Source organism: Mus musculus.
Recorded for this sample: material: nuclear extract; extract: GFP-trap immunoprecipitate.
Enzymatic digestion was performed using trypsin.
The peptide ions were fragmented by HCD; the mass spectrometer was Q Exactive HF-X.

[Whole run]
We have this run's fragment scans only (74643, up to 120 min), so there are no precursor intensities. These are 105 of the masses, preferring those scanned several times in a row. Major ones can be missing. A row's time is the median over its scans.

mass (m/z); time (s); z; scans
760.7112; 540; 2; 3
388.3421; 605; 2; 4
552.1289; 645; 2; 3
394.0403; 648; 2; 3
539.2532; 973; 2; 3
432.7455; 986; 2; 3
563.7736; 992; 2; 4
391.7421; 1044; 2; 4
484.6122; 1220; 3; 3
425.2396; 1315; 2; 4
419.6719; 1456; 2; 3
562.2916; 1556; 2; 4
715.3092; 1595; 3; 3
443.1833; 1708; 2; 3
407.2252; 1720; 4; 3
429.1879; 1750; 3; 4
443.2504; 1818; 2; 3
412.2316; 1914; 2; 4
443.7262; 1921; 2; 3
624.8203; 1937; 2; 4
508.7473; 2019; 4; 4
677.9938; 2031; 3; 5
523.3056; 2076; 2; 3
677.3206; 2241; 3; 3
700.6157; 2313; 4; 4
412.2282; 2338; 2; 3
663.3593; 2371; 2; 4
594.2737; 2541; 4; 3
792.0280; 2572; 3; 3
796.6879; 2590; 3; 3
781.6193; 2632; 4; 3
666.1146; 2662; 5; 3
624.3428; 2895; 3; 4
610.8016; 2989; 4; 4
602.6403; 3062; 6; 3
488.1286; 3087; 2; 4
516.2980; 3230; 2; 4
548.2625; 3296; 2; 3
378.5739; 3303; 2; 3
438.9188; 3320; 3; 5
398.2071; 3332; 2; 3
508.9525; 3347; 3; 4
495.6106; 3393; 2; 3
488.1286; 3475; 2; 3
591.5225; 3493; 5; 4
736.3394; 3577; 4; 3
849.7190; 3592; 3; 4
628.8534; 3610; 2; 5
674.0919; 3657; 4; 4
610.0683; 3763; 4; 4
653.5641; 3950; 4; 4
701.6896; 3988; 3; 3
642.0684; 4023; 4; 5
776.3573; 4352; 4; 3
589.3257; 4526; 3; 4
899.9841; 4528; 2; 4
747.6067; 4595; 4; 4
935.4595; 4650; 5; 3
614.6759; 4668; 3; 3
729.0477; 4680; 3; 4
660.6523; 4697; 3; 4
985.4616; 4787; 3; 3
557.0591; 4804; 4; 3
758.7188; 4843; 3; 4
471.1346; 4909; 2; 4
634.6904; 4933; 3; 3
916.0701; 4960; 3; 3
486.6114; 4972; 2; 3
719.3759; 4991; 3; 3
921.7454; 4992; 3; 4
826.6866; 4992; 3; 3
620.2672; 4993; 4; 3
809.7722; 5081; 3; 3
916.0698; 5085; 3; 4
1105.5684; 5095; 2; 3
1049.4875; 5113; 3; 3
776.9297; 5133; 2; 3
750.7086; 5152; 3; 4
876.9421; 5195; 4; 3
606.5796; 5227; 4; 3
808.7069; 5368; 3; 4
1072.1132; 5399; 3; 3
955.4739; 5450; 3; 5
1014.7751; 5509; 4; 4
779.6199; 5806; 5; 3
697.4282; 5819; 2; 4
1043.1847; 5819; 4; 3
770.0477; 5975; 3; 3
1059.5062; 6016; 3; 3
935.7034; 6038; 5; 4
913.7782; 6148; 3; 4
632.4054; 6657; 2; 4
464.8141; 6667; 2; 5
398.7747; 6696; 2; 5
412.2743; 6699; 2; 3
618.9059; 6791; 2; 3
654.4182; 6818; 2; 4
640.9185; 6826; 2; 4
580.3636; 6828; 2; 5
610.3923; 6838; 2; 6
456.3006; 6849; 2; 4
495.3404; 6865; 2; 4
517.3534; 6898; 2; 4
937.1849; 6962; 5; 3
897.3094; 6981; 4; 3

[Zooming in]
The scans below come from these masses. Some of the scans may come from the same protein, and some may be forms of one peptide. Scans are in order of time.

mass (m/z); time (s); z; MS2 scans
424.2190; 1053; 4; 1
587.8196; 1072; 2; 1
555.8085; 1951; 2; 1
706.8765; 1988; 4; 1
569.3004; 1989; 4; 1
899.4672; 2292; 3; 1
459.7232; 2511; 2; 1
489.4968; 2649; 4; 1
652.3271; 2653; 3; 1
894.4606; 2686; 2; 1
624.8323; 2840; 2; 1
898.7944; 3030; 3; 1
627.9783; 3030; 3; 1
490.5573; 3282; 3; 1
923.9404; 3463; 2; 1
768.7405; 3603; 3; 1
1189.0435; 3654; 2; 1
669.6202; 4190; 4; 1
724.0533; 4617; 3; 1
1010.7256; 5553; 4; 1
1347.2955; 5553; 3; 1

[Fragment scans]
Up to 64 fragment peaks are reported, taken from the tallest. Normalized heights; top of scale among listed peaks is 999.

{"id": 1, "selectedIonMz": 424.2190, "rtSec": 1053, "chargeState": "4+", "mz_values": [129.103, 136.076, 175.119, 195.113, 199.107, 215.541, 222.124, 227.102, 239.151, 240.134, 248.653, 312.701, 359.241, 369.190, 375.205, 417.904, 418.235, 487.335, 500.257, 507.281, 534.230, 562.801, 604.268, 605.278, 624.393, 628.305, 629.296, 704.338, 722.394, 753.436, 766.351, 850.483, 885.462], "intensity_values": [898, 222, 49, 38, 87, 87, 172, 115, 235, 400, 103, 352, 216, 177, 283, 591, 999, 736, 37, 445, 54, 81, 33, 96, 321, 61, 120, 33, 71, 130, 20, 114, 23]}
Likeliest peptide: not identified

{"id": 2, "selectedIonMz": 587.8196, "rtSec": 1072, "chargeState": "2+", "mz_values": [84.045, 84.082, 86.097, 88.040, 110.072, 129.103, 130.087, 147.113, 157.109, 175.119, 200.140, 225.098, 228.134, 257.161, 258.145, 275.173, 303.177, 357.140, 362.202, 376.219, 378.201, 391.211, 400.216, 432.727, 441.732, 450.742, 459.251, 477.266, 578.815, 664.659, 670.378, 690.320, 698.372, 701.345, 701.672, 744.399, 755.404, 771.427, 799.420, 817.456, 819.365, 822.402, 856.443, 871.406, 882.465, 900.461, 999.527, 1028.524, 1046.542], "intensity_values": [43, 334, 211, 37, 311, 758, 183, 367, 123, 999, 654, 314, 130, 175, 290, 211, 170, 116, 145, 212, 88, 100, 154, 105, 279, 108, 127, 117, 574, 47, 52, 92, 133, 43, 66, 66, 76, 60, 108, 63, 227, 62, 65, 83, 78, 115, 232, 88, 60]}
Likeliest peptide: RVFGTHTTQK, probability 0.90
Protein: Kinesin-like protein KIF23 (Kif23, E9Q5G3)
Matched peaks: Imm-Q-NH3 (84.05), Imm-K-NH3 (84.08), Imm-H (110.07), y1-H2O (129.10), y1-NH3 (130.09), y1 (147.11), y2-H2O (257.16), y2-NH3 (258.15), y2 (275.17), y3 (376.22), b7-H2O^2 (391.21), b7^2 (400.22), b8-H2O^2 (441.73), b8^2 (450.74), y4-H2O (459.25), y4 (477.27), precursor-H2O^2 (578.82), a6 (670.38), b6 (698.37), a7 (771.43), b7 (799.42), b8-H2O (882.47), b8 (900.46), b9 (1028.52)

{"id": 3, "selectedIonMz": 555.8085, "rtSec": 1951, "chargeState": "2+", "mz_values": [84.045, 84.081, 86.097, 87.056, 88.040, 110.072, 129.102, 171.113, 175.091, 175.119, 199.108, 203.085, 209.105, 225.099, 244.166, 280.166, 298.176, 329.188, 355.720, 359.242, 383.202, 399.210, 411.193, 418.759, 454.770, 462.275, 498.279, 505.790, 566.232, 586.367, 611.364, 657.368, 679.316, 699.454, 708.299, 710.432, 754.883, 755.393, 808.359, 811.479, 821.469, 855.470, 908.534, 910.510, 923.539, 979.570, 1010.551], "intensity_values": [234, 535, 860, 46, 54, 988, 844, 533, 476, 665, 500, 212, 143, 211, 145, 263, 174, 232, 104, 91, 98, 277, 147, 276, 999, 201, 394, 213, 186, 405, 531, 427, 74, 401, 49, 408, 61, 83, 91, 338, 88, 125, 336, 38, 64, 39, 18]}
Likeliest peptide: MAPTVLVHSR, probability 0.99
Protein: BCL-6 corepressor (Bcor, Q8CGN4)
Matched peaks: Imm-L/I (86.10), Imm-H (110.07), int. PT-CO (171.11), a2 (175.09), y1 (175.12), int. PT (199.11), b2 (203.09), int. HS (225.10), int. PTV-H2O (280.17), int. PTV (298.18), y6^2 (355.72), y3 (399.21), y8^2 (454.77), y4 (498.28), y5 (611.36), y6 (710.43), y7 (811.48), y8 (908.53), y9 (979.57)

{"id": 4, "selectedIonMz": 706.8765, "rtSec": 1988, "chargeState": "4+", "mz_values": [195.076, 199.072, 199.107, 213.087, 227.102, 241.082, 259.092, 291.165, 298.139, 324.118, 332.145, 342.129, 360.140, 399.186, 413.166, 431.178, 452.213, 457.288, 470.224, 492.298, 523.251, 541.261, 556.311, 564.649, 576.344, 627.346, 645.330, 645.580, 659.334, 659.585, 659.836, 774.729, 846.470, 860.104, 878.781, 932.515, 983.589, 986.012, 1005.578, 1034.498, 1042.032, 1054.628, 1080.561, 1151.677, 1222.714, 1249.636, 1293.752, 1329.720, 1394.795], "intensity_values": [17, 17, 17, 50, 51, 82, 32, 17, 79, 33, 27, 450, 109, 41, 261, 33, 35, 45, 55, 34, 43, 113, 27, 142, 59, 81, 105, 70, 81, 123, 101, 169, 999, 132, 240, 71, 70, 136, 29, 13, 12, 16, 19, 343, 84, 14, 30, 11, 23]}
Likeliest peptide: KEVAQAVQPEVTSQGTNITEEKPGRK, probability 0.60
Protein: BCL-6 corepressor (Bcor, Q8CGN4), if the peptide is right
Matched peaks: y4 (457.29), b5 (556.31), b6 (627.35), y18^2 (986.01), b10 (1080.56), y12 (1329.72)

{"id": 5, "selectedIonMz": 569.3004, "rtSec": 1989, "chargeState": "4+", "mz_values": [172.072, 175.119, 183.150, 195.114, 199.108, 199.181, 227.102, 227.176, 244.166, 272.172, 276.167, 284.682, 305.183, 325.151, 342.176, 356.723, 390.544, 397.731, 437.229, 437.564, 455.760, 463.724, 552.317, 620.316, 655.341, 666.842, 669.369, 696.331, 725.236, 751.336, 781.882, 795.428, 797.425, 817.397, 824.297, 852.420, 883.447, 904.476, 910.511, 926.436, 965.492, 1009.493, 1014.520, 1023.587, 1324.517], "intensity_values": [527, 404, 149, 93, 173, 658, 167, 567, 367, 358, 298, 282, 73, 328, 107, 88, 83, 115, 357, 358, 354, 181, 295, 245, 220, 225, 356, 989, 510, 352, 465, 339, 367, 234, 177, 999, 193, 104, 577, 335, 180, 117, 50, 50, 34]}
Likeliest peptide: DDDRIPRPQPAATEAKAPTPK, probability 0.60
Protein: La-related protein 4 (Larp4, Q8BWW4), if the peptide is right
Matched peaks: y2 (244.17), y7^2 (356.72), b12^2 (666.84), b14^2 (781.88), b15^2 (817.40), b8 (965.49)

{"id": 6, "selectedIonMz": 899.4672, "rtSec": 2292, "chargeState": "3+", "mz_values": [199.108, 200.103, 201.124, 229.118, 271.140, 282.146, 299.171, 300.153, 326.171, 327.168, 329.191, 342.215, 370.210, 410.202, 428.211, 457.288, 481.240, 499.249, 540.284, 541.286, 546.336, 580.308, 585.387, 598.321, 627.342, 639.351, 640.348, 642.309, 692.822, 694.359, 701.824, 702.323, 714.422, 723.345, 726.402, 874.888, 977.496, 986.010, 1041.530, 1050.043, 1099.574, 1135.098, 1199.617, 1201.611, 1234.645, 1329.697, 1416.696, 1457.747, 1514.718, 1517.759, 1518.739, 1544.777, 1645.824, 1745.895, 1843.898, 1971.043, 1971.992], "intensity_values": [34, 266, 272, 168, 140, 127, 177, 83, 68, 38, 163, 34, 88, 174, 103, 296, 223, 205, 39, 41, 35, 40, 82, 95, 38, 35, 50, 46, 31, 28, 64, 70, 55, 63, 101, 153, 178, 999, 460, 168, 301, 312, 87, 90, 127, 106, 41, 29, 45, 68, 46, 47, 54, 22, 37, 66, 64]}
Likeliest peptide: EVAQAVQPEVTSQGTNITEEKPGRK, probability 0.99
Protein: BCL-6 corepressor (Bcor, Q8CGN4)
Matched peaks: int. AQ (200.10), a2 (201.12), b2 (229.12), int. AQA (271.14), b3-H2O (282.15), int. VAQ (299.17), b3 (300.15), int. PEV (326.17), int. VAQA (370.21), b4-H2O (410.20), b4 (428.21), y4 (457.29), b5-H2O (481.24), b5 (499.25), b6-H2O (580.31), y5 (585.39), b6 (598.32), int. PEVTSQ (642.31), y6 (714.42), y18-NH3^2 (977.50), y18^2 (986.01), y19-NH3^2 (1041.53), y19^2 (1050.04), y20^2 (1099.57), y21^2 (1135.10), y23^2 (1234.65), y12 (1329.70), y13 (1457.75), y14 (1544.78), y15 (1645.82), y18 (1971.04)

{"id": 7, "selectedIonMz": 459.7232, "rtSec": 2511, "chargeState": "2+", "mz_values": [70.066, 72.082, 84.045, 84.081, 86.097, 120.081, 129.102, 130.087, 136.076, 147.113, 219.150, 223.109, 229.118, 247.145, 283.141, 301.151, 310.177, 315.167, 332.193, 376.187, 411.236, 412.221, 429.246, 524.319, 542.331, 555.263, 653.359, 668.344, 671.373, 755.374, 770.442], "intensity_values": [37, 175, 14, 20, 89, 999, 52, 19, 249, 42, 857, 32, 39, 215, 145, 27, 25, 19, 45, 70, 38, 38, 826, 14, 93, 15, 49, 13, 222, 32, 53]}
Likeliest peptide: YSLNMYK, probability 0.90
Protein: BCL-6 corepressor (Bcor, Q8CGN4)
Matched peaks: Imm-K-NH3 (84.08), Imm-L/I (86.10), y1-H2O (129.10), y1-NH3 (130.09), Imm-Y (136.08), y1 (147.11), a2 (223.11), y2 (310.18), y4 (555.26), y5 (668.34), y6 (755.37)

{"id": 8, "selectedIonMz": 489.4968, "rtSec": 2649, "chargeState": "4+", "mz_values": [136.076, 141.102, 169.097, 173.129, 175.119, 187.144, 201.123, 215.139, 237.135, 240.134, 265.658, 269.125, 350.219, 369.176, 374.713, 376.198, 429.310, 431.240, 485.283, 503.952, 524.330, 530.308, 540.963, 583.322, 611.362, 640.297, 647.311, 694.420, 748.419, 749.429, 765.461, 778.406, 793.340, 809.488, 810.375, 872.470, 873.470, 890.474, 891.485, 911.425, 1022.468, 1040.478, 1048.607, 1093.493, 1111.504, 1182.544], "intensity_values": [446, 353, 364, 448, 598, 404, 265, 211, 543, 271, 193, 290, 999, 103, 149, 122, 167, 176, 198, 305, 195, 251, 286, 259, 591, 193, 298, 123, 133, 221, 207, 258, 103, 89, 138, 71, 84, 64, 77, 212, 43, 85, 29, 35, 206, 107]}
Likeliest peptide: VHLPTQPAAETYSEFHK, probability 0.99
Protein: BCL-6 corepressor (Bcor, Q8CGN4)
Matched peaks: Imm-Y (136.08), b2 (237.14), int. PAA (240.13), b5-H2O^2 (265.66), b3 (350.22), int. PAAE (369.18), y3 (431.24), b5-H2O (530.31), y11^2 (640.30), y5 (647.31), y6 (810.38), y7 (911.43), y8-H2O (1022.47), y8 (1040.48), y9-H2O (1093.49), y9 (1111.50), y10 (1182.54)

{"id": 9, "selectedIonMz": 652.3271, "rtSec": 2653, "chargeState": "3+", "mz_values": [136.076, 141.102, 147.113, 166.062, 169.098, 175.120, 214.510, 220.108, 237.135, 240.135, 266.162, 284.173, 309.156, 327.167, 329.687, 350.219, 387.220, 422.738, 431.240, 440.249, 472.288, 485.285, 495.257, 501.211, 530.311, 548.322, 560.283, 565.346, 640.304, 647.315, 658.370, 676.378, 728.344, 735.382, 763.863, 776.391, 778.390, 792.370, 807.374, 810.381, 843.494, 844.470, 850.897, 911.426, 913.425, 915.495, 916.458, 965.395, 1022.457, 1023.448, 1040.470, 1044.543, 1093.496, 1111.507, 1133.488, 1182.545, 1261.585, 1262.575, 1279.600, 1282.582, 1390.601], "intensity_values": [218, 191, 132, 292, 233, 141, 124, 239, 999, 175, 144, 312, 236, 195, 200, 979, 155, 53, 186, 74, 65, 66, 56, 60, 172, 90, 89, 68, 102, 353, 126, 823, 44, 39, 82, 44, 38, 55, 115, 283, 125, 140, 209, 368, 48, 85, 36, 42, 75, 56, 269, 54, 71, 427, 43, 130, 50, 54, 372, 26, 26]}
Same neutral mass as scan 8, at another charge and at about the same time. Shared peaks include that scan's y3, y5, y6, y7, y8, y9, y10 and y11^2.
Likeliest peptide: VHLPTQPAAETYSEFHK, probability 0.99
Protein: BCL-6 corepressor (Bcor, Q8CGN4)
Matched peaks: Imm-Y (136.08), int. PA-CO (141.10), y1 (147.11), int. PA (169.10), b2 (237.14), int. PAA (240.14), y2-H2O (266.16), y2 (284.17), int. PTQ-H2O (309.16), int. PTQ (327.17), b6-H2O^2 (329.69), b3 (350.22), b7^2 (387.22), b8^2 (422.74), y3 (431.24), int. LPTQ (440.25), int. PTQPA (495.26), int. SEFH (501.21), b5-H2O (530.31), b5 (548.32), y4 (560.28), y11^2 (640.30), y5 (647.32), b6-H2O (658.37), b6 (676.38), y6-H2O (792.37), y6 (810.38), b8 (844.47), y7 (911.43), y8-H2O (1022.46), y8-NH3 (1023.45), y8 (1040.47), b10 (1044.54), y9-H2O (1093.50), y9 (1111.51), y10 (1182.55), y11-H2O (1261.59), y11-NH3 (1262.58), y11 (1279.60)

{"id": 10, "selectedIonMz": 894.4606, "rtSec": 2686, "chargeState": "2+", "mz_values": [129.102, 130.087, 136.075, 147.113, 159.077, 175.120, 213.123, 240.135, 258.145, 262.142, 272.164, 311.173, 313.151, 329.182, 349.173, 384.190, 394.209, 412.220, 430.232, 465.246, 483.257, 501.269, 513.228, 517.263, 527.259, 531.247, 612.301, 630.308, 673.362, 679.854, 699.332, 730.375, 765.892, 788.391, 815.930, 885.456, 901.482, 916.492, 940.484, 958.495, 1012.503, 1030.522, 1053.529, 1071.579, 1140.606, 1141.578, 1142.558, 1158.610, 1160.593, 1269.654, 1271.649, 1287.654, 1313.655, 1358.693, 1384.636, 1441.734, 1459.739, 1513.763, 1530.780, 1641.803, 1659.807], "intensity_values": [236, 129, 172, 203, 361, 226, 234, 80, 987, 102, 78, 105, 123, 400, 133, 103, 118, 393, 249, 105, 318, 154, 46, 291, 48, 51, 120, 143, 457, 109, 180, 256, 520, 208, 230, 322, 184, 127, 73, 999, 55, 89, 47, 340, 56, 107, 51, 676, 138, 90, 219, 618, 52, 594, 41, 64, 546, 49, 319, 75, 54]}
Likeliest peptide: SAVATAESLGLDRPASDK, probability 0.99
Protein: BCL-6 corepressor (Bcor, Q8CGN4)
Matched peaks: y1-H2O (129.10), y1-NH3 (130.09), y1 (147.11), b2 (159.08), b3-H2O (240.14), b3 (258.15), y2 (262.14), b4-H2O (311.17), b4 (329.18), y3 (349.17), b5-H2O (412.22), b5 (430.23), b6-H2O (483.26), b6 (501.27), y5 (517.26), b7-H2O (612.30), b7 (630.31), y6 (673.36), y13^2 (679.85), b8-H2O (699.33), y14^2 (730.38), y15^2 (765.89), y7 (788.39), precursor-H2O^2 (885.46), y8 (901.48), y9-H2O (940.48), y9 (958.50), y10 (1071.58), y11-H2O (1140.61), y11-NH3 (1141.58), y11 (1158.61), y12-H2O (1269.65), b13 (1271.65), y12 (1287.65), y13 (1358.69), y14-H2O (1441.73), y14 (1459.74), y15-NH3 (1513.76), y15 (1530.78), b17 (1641.80)

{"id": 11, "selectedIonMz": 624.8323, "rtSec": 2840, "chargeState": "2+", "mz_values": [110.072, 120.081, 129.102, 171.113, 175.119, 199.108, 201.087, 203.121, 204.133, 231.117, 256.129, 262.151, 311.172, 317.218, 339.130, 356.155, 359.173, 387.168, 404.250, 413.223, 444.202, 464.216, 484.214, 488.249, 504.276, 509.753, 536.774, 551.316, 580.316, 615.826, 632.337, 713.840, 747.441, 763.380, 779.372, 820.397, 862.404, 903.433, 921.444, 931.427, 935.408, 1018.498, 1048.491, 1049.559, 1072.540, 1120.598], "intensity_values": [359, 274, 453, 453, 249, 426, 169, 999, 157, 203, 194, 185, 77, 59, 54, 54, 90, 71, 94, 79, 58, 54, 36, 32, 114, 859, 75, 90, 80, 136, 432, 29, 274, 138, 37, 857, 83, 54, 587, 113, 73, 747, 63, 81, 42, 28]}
Likeliest peptide: QASSQPVFSLGK, probability 0.90
Protein: BCL-6 corepressor (Bcor, Q8CGN4)
Matched peaks: Imm-F (120.08), y1-H2O (129.10), y2 (204.13), y3 (317.22), b4-H2O (356.16), y4 (404.25), b5-H2O (484.21), y5 (551.32), precursor-H2O^2 (615.83), y7 (747.44), y10 (1049.56), y11 (1120.60)
Another precursor seems to contribute: MVPTGMGASLER (2+), giving y1 (175.12), b2 (231.12), y4 (504.28), y6 (632.34), y7 (763.38), y8 (820.40), y9 (921.44), y10 (1018.50)

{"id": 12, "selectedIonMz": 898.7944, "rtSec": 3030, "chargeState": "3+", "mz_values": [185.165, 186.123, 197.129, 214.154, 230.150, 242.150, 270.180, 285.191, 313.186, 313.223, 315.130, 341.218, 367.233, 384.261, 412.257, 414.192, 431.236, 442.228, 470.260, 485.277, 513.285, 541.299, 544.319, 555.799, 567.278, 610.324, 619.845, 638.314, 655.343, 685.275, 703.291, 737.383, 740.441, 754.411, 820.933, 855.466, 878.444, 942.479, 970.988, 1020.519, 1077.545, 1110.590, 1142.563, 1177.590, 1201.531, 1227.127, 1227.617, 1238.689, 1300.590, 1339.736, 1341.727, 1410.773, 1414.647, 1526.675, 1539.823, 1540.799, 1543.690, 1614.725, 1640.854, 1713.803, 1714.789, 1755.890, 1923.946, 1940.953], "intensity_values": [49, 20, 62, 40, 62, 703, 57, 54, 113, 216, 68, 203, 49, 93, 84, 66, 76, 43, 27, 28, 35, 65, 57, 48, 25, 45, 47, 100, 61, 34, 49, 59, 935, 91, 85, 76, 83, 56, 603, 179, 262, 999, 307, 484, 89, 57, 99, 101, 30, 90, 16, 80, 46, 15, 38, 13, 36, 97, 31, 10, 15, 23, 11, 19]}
Likeliest peptide: AGLVAENVGQDTEATKPSADPVIQQR, probability 0.99
Protein: BCL-6 corepressor (Bcor, Q8CGN4)
Matched peaks: int. PV (197.13), a3 (214.15), int. TK (230.15), b3 (242.15), int. GLV (270.18), int. KPS (313.19), a4 (313.22), int. AEN (315.13), b4 (341.22), a5 (384.26), b5 (412.26), y3 (431.24), b6 (541.30), y4 (544.32), y10^2 (555.80), int. PSADPV (567.28), y11^2 (619.85), b7-NH3 (638.31), b7 (655.34), b8-NH3 (737.38), y6 (740.44), b8 (754.41), y15^2 (820.93), y7 (855.47), y16^2 (878.44), y17^2 (942.48), y18^2 (970.99), y19^2 (1020.52), y20^2 (1077.55), y10 (1110.59), y22^2 (1177.59), y23^2 (1227.13), y11 (1238.69), y12 (1339.74), y13 (1410.77), y14 (1539.82), y15 (1640.85), y16 (1755.89), y18-NH3 (1923.95), y18 (1940.95)

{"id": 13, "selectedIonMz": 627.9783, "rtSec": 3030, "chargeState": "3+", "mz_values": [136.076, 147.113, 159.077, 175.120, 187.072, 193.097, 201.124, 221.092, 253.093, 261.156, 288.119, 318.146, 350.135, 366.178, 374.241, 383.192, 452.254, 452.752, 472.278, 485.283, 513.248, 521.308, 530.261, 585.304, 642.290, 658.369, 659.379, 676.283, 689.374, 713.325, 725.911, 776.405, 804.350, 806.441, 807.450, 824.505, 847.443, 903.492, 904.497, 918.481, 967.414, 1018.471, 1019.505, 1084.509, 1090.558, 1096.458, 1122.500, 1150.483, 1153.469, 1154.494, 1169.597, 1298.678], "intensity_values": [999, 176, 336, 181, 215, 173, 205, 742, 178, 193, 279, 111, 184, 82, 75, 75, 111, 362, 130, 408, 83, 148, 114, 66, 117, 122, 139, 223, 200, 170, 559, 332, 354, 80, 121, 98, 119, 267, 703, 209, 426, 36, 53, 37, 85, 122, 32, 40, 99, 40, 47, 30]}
Likeliest peptide: HDLFEAPEDKDLPVEK, probability 0.90
Protein: BCL-6 corepressor (Bcor, Q8CGN4)
Matched peaks: y1 (147.11), b2 (253.09), b3 (366.18), y4 (472.28), b4 (513.25), y10^2 (585.30), b5 (642.29), b6 (713.33), y10 (1169.60)
Another precursor seems to contribute: YGEPGEVFINK (2+), giving b2 (221.09), y2 (261.16), b3 (350.14), y3 (374.24), y4 (521.31), y7 (806.44), y8 (903.49)

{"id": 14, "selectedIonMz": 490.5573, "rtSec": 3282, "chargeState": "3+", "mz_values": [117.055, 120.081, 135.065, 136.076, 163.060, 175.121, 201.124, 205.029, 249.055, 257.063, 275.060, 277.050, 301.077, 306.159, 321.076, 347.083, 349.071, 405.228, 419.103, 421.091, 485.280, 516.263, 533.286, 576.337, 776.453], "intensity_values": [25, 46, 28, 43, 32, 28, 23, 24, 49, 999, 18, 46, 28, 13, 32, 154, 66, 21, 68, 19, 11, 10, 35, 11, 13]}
Likeliest peptide: AEDYEESLQVMR, probability 0.90
Protein: Kinesin-like protein KIF23 (Kif23, E9Q5G3)
Matched peaks: Imm-Y (136.08), y1 (175.12), y2 (306.16), y3 (405.23), y4-NH3 (516.26), y4 (533.29)

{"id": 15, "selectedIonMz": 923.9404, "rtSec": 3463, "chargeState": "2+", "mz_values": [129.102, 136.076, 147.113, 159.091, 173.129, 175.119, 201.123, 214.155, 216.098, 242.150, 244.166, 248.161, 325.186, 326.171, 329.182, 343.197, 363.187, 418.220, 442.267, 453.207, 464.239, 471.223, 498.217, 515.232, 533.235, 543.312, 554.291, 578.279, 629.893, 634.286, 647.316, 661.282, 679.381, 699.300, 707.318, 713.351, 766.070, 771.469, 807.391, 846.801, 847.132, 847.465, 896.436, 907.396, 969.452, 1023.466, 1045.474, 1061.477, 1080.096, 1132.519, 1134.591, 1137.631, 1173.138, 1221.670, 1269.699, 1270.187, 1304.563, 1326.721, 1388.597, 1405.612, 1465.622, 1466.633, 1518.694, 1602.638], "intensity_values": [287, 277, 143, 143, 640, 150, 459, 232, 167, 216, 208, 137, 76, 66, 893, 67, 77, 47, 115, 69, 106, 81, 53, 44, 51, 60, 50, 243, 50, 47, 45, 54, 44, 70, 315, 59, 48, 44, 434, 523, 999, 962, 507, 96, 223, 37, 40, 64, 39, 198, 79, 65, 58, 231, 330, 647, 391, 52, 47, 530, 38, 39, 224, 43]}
Likeliest peptide: SLQITGDYYVENTDTK, probability 0.99
Protein: BCL-6 corepressor (Bcor, Q8CGN4)
Matched peaks: y1-H2O (129.10), Imm-Y (136.08), y1 (147.11), a2 (173.13), b2 (201.12), y2 (248.16), int. QIT-H2O (325.19), b3 (329.18), int. QIT (343.20), y3 (363.19), b4 (442.27), y4 (464.24), b5 (543.31), y5 (578.28), y6 (707.32), y8 (969.45), y9 (1132.52), y11 (1304.56), y12-NH3 (1388.60), y12 (1405.61), y13 (1518.69)

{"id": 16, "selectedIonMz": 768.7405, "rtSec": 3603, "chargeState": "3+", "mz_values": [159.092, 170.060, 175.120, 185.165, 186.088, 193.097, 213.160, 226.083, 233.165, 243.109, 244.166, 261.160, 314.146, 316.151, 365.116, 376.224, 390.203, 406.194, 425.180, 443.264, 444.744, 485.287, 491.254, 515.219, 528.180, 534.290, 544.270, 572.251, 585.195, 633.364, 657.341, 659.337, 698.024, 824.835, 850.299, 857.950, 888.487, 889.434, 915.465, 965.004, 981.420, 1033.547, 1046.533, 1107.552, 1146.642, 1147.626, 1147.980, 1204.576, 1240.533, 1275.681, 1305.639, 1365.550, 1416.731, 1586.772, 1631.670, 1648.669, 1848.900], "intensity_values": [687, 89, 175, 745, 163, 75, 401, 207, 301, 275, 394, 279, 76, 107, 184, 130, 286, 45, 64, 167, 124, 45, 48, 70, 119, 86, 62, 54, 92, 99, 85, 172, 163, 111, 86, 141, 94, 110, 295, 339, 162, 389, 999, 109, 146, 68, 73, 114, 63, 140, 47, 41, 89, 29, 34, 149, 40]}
Likeliest peptide: LVYVDLLREEADTKTDAGAPK, probability 0.90
Protein: BCL-6 corepressor (Bcor, Q8CGN4)
Matched peaks: a2 (185.17), b2 (213.16), y2 (244.17), b3 (376.22), y5 (443.26), y9^2 (444.74), int. YVDL (491.25), y7 (659.34), y19^3 (698.02), y16^2 (857.95), y9 (888.49), y17^2 (915.47), y18^2 (965.00), y19^2 (1046.53), b12 (1416.73)

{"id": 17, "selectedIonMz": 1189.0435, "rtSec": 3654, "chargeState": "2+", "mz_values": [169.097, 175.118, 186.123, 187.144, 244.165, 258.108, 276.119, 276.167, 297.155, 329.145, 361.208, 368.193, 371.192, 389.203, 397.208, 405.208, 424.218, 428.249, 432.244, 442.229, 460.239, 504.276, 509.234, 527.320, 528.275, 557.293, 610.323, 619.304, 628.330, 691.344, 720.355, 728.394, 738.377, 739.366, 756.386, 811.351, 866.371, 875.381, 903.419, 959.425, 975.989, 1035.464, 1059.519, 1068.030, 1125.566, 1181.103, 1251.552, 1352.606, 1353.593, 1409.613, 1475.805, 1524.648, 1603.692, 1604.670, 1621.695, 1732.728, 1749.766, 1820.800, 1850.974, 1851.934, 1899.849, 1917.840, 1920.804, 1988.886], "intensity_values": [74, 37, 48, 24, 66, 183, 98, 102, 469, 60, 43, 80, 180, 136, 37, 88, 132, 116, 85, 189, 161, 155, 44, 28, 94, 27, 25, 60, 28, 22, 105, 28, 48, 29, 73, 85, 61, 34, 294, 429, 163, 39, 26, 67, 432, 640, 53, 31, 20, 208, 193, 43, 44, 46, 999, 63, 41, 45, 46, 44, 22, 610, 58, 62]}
Likeliest peptide: SSTLAPAQPDGTESEWTDVETR, probability 0.99
Protein: Kinesin-like protein KIF23 (Kif23, E9Q5G3)
Matched peaks: int. AP (169.10), y1 (175.12), b3-H2O (258.11), b3 (276.12), y2 (276.17), int. PAQ (297.16), a4 (361.21), int. APAQ (368.19), b4-H2O (371.19), b4 (389.20), y3 (405.21), a5 (432.24), b5-H2O (442.23), b5 (460.24), y4 (504.28), int. PAQPD (509.23), b6 (557.29), b7-H2O (610.32), y5 (619.30), b7 (628.33), y6 (720.36), a8 (728.39), b8-H2O (738.38), b8-NH3 (739.37), b8 (756.39), y14^2 (811.35), y15-H2O^2 (866.37), y15^2 (875.38), y17^2 (959.43), y8 (1035.46), y10 (1251.55), y11 (1352.61), y12 (1409.61), y13 (1524.65), y14-H2O (1603.69), y14-NH3 (1604.67), y14 (1621.70), y15-NH3 (1732.73), y15 (1749.77), y16 (1820.80), y17-H2O (1899.85), y17 (1917.84), y18 (1988.89)

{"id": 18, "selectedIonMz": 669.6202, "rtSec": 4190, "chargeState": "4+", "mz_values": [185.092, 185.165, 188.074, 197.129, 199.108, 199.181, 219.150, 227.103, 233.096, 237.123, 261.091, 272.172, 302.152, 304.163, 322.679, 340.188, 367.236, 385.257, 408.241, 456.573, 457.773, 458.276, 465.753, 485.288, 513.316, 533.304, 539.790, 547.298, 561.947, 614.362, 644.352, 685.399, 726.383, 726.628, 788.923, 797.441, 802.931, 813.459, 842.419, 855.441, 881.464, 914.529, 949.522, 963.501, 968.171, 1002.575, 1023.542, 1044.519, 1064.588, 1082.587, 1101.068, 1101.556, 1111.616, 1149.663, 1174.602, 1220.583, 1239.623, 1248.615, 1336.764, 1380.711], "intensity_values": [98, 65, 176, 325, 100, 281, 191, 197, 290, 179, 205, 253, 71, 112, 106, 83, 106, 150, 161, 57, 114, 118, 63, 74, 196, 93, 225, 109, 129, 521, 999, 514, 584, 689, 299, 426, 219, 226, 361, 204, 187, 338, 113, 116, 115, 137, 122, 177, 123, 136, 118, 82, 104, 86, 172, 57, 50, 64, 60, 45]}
Likeliest peptide: QEPKPFDRLQQLLPATQATQLPR, probability 0.90
Protein: BCL-6 corepressor (Bcor, Q8CGN4)
Matched peaks: y2 (272.17), y3 (385.26), b11^3 (456.57), y4 (513.32), b9-H2O^2 (547.30), y5 (614.36), y6 (685.40), b13-NH3^2 (788.92), b13^2 (797.44), y7 (813.46), y10-H2O (1064.59), y10 (1082.59)

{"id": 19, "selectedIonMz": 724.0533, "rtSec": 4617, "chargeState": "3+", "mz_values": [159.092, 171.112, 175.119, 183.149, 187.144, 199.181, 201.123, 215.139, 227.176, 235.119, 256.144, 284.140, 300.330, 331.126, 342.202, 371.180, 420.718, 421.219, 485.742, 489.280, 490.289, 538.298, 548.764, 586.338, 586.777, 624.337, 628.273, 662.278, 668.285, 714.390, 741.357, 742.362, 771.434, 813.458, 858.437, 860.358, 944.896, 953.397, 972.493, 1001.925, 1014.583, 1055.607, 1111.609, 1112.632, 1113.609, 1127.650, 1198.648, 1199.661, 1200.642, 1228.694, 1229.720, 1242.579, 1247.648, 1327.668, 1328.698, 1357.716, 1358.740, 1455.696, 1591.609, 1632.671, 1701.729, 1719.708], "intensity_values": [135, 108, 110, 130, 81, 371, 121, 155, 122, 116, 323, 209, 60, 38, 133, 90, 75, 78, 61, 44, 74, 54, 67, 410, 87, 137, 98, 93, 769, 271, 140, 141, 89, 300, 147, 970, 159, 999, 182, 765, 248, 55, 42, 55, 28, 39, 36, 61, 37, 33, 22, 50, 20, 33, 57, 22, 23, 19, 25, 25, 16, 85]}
Likeliest peptide: LLDINDEETLPKLADTLEK, probability 0.90
Protein: Kinesin-like protein KIF23 (Kif23, E9Q5G3)
Matched peaks: a2 (199.18), b2 (227.18), b3 (342.20), y4 (490.29), y15^2 (858.44), y17^2 (972.49), y9 (1014.58)

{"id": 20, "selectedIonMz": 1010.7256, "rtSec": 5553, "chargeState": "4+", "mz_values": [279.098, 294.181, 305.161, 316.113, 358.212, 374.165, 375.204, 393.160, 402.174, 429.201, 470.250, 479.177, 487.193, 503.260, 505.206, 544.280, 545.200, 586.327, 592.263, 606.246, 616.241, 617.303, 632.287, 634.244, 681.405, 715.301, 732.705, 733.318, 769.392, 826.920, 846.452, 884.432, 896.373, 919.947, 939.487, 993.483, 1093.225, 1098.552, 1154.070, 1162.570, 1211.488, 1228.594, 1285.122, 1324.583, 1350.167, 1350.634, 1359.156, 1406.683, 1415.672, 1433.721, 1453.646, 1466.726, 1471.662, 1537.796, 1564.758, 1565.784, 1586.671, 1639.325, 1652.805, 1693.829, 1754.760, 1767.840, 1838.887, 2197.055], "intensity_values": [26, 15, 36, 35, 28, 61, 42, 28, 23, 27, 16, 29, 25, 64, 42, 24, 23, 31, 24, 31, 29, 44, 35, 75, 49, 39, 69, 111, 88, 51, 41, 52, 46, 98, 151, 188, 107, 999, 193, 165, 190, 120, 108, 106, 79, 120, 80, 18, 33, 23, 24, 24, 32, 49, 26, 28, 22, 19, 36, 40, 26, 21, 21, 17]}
Likeliest peptide: TSGQMEVYDAELFNMQPLFADDAIEREPPLENQNK, probability 0.99
Protein: a variant or close relative of DNA-directed RNA polymerase I subunit RPA49 (Polr1e, Q8K202)
Matched peaks: int. YD (279.10), int. DAE (316.11), int. PLF (358.21), b4 (374.17), int. LFN (375.20), int. FNM (393.16), y8^2 (470.25), int. YDAE (479.18), b5-H2O (487.19), y4 (503.26), b5 (505.21), int. PLFAD (544.28), b6-H2O (616.24), y5 (632.29), b6 (634.24), b7-H2O (715.30), y19^3 (732.71), b7 (733.32), y13^2 (769.39), y14^2 (826.92), y15^2 (884.43), b8 (896.37), y16^2 (919.95), y8 (939.49), y17^2 (993.48), y19^2 (1098.55), y20-NH3^2 (1154.07), y20^2 (1162.57), b11 (1211.49), y22^2 (1285.12), b12 (1324.58), y23-NH3^2 (1350.17), y24-NH3^2 (1406.68), b13-H2O (1453.65), b13 (1471.66), y13 (1537.80), y14 (1652.81), y15 (1767.84), y16 (1838.89)

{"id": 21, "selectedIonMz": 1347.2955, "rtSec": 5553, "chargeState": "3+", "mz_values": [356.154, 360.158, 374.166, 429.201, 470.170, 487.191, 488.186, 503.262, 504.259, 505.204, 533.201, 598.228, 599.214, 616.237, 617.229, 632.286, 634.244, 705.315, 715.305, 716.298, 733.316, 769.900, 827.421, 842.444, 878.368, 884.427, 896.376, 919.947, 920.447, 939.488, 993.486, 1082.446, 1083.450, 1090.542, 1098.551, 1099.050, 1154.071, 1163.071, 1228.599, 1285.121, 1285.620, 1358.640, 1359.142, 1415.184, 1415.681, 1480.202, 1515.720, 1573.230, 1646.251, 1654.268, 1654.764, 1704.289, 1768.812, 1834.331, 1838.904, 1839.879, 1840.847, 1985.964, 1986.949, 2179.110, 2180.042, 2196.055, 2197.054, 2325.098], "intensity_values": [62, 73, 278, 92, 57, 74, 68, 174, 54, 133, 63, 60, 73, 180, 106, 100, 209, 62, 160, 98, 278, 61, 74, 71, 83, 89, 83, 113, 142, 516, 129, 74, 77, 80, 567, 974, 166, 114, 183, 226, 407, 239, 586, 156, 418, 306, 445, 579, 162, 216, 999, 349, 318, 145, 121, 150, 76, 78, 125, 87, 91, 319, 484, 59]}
Same neutral mass as scan 20, at another charge and at about the same time. The peaks in common include that scan's y4, y8, y15^2, y16, y16^2, y17^2, y19^2 and y22^2.
Likeliest peptide: TSGQMEVYDAELFNMQPLFADDAIEREPPLENQNK, probability 0.90
Protein: a variant or close relative of DNA-directed RNA polymerase I subunit RPA49 (Polr1e, Q8K202)
Matched peaks: b4-H2O (356.15), int. MEV (360.16), b4 (374.17), int. DAEL (429.20), b5-H2O (487.19), b5-NH3 (488.19), y4 (503.26), b5 (505.20), b6-H2O (616.24), b6-NH3 (617.23), b6 (634.24), b7-H2O (715.31), b7-NH3 (716.30), b7 (733.32), y7 (842.44), b8-H2O (878.37), y15^2 (884.43), b8 (896.38), y16^2 (919.95), y16^2 13C (920.45), y8 (939.49), y17^2 (993.49), b10 (1082.45), b10 13C (1083.45), y19^2 (1098.55), y19^2 13C (1099.05), y20-NH3^2 (1154.07), y22^2 (1285.12), y22^2 13C (1285.62), y23^2 (1358.64), y23^2 13C (1359.14), y24^2 (1415.18), y24^2 13C (1415.68), y28^2 (1654.27), y16 (1838.90), y17 (1985.96), y19 (2196.06), y19 13C (2197.05)

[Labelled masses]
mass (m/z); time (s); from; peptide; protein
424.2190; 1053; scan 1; unassigned; -
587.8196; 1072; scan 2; RVFGTHTTQK; Kif23
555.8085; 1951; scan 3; MAPTVLVHSR; Bcor
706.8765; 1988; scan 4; KEVAQAVQPEVTSQGTNITEEKPGRK (uncertain); Bcor, if the peptide is right
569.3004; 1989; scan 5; DDDRIPRPQPAATEAKAPTPK (uncertain); Larp4, if the peptide is right
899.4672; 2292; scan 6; EVAQAVQPEVTSQGTNITEEKPGRK; Bcor
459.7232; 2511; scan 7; YSLNMYK; Bcor
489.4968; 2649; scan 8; VHLPTQPAAETYSEFHK; Bcor
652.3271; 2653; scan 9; VHLPTQPAAETYSEFHK; Bcor
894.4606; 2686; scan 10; SAVATAESLGLDRPASDK; Bcor
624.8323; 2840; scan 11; QASSQPVFSLGK; Bcor
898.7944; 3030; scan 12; AGLVAENVGQDTEATKPSADPVIQQR; Bcor
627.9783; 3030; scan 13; HDLFEAPEDKDLPVEK; Bcor
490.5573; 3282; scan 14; AEDYEESLQVMR; Kif23
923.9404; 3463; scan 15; SLQITGDYYVENTDTK; Bcor
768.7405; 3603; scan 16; LVYVDLLREEADTKTDAGAPK; Bcor
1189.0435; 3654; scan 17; SSTLAPAQPDGTESEWTDVETR; Kif23
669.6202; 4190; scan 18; QEPKPFDRLQQLLPATQATQLPR; Bcor
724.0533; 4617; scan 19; LLDINDEETLPKLADTLEK; Kif23
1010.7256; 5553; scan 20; TSGQMEVYDAELFNMQPLFADDAIEREPPLENQNK; a variant or close relative of Polr1e
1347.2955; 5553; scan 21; TSGQMEVYDAELFNMQPLFADDAIEREPPLENQNK; a variant or close relative of Polr1e

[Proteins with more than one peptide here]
- Scans 2, 14, 17 and 19: 4 peptides of Kinesin-like protein KIF23 (Kif23, E9Q5G3). These scans cover residues 77-86, 417-428, 486-504 and 904-925 of its 953 residues.
- Scans 3, 6, 7, 8, 9, 10, 11, 12, 13, 15, 16 and 18: 11 peptides of BCL-6 corepressor (Bcor, Q8CGN4). These scans cover residues 158-175, 213-219, 343-359, 461-470, 804-850, 874-885, 1093-1108, 1239-1263, 1379-1394 and 1418-1440 of its 1759 residues. Scan 4 may belong here too.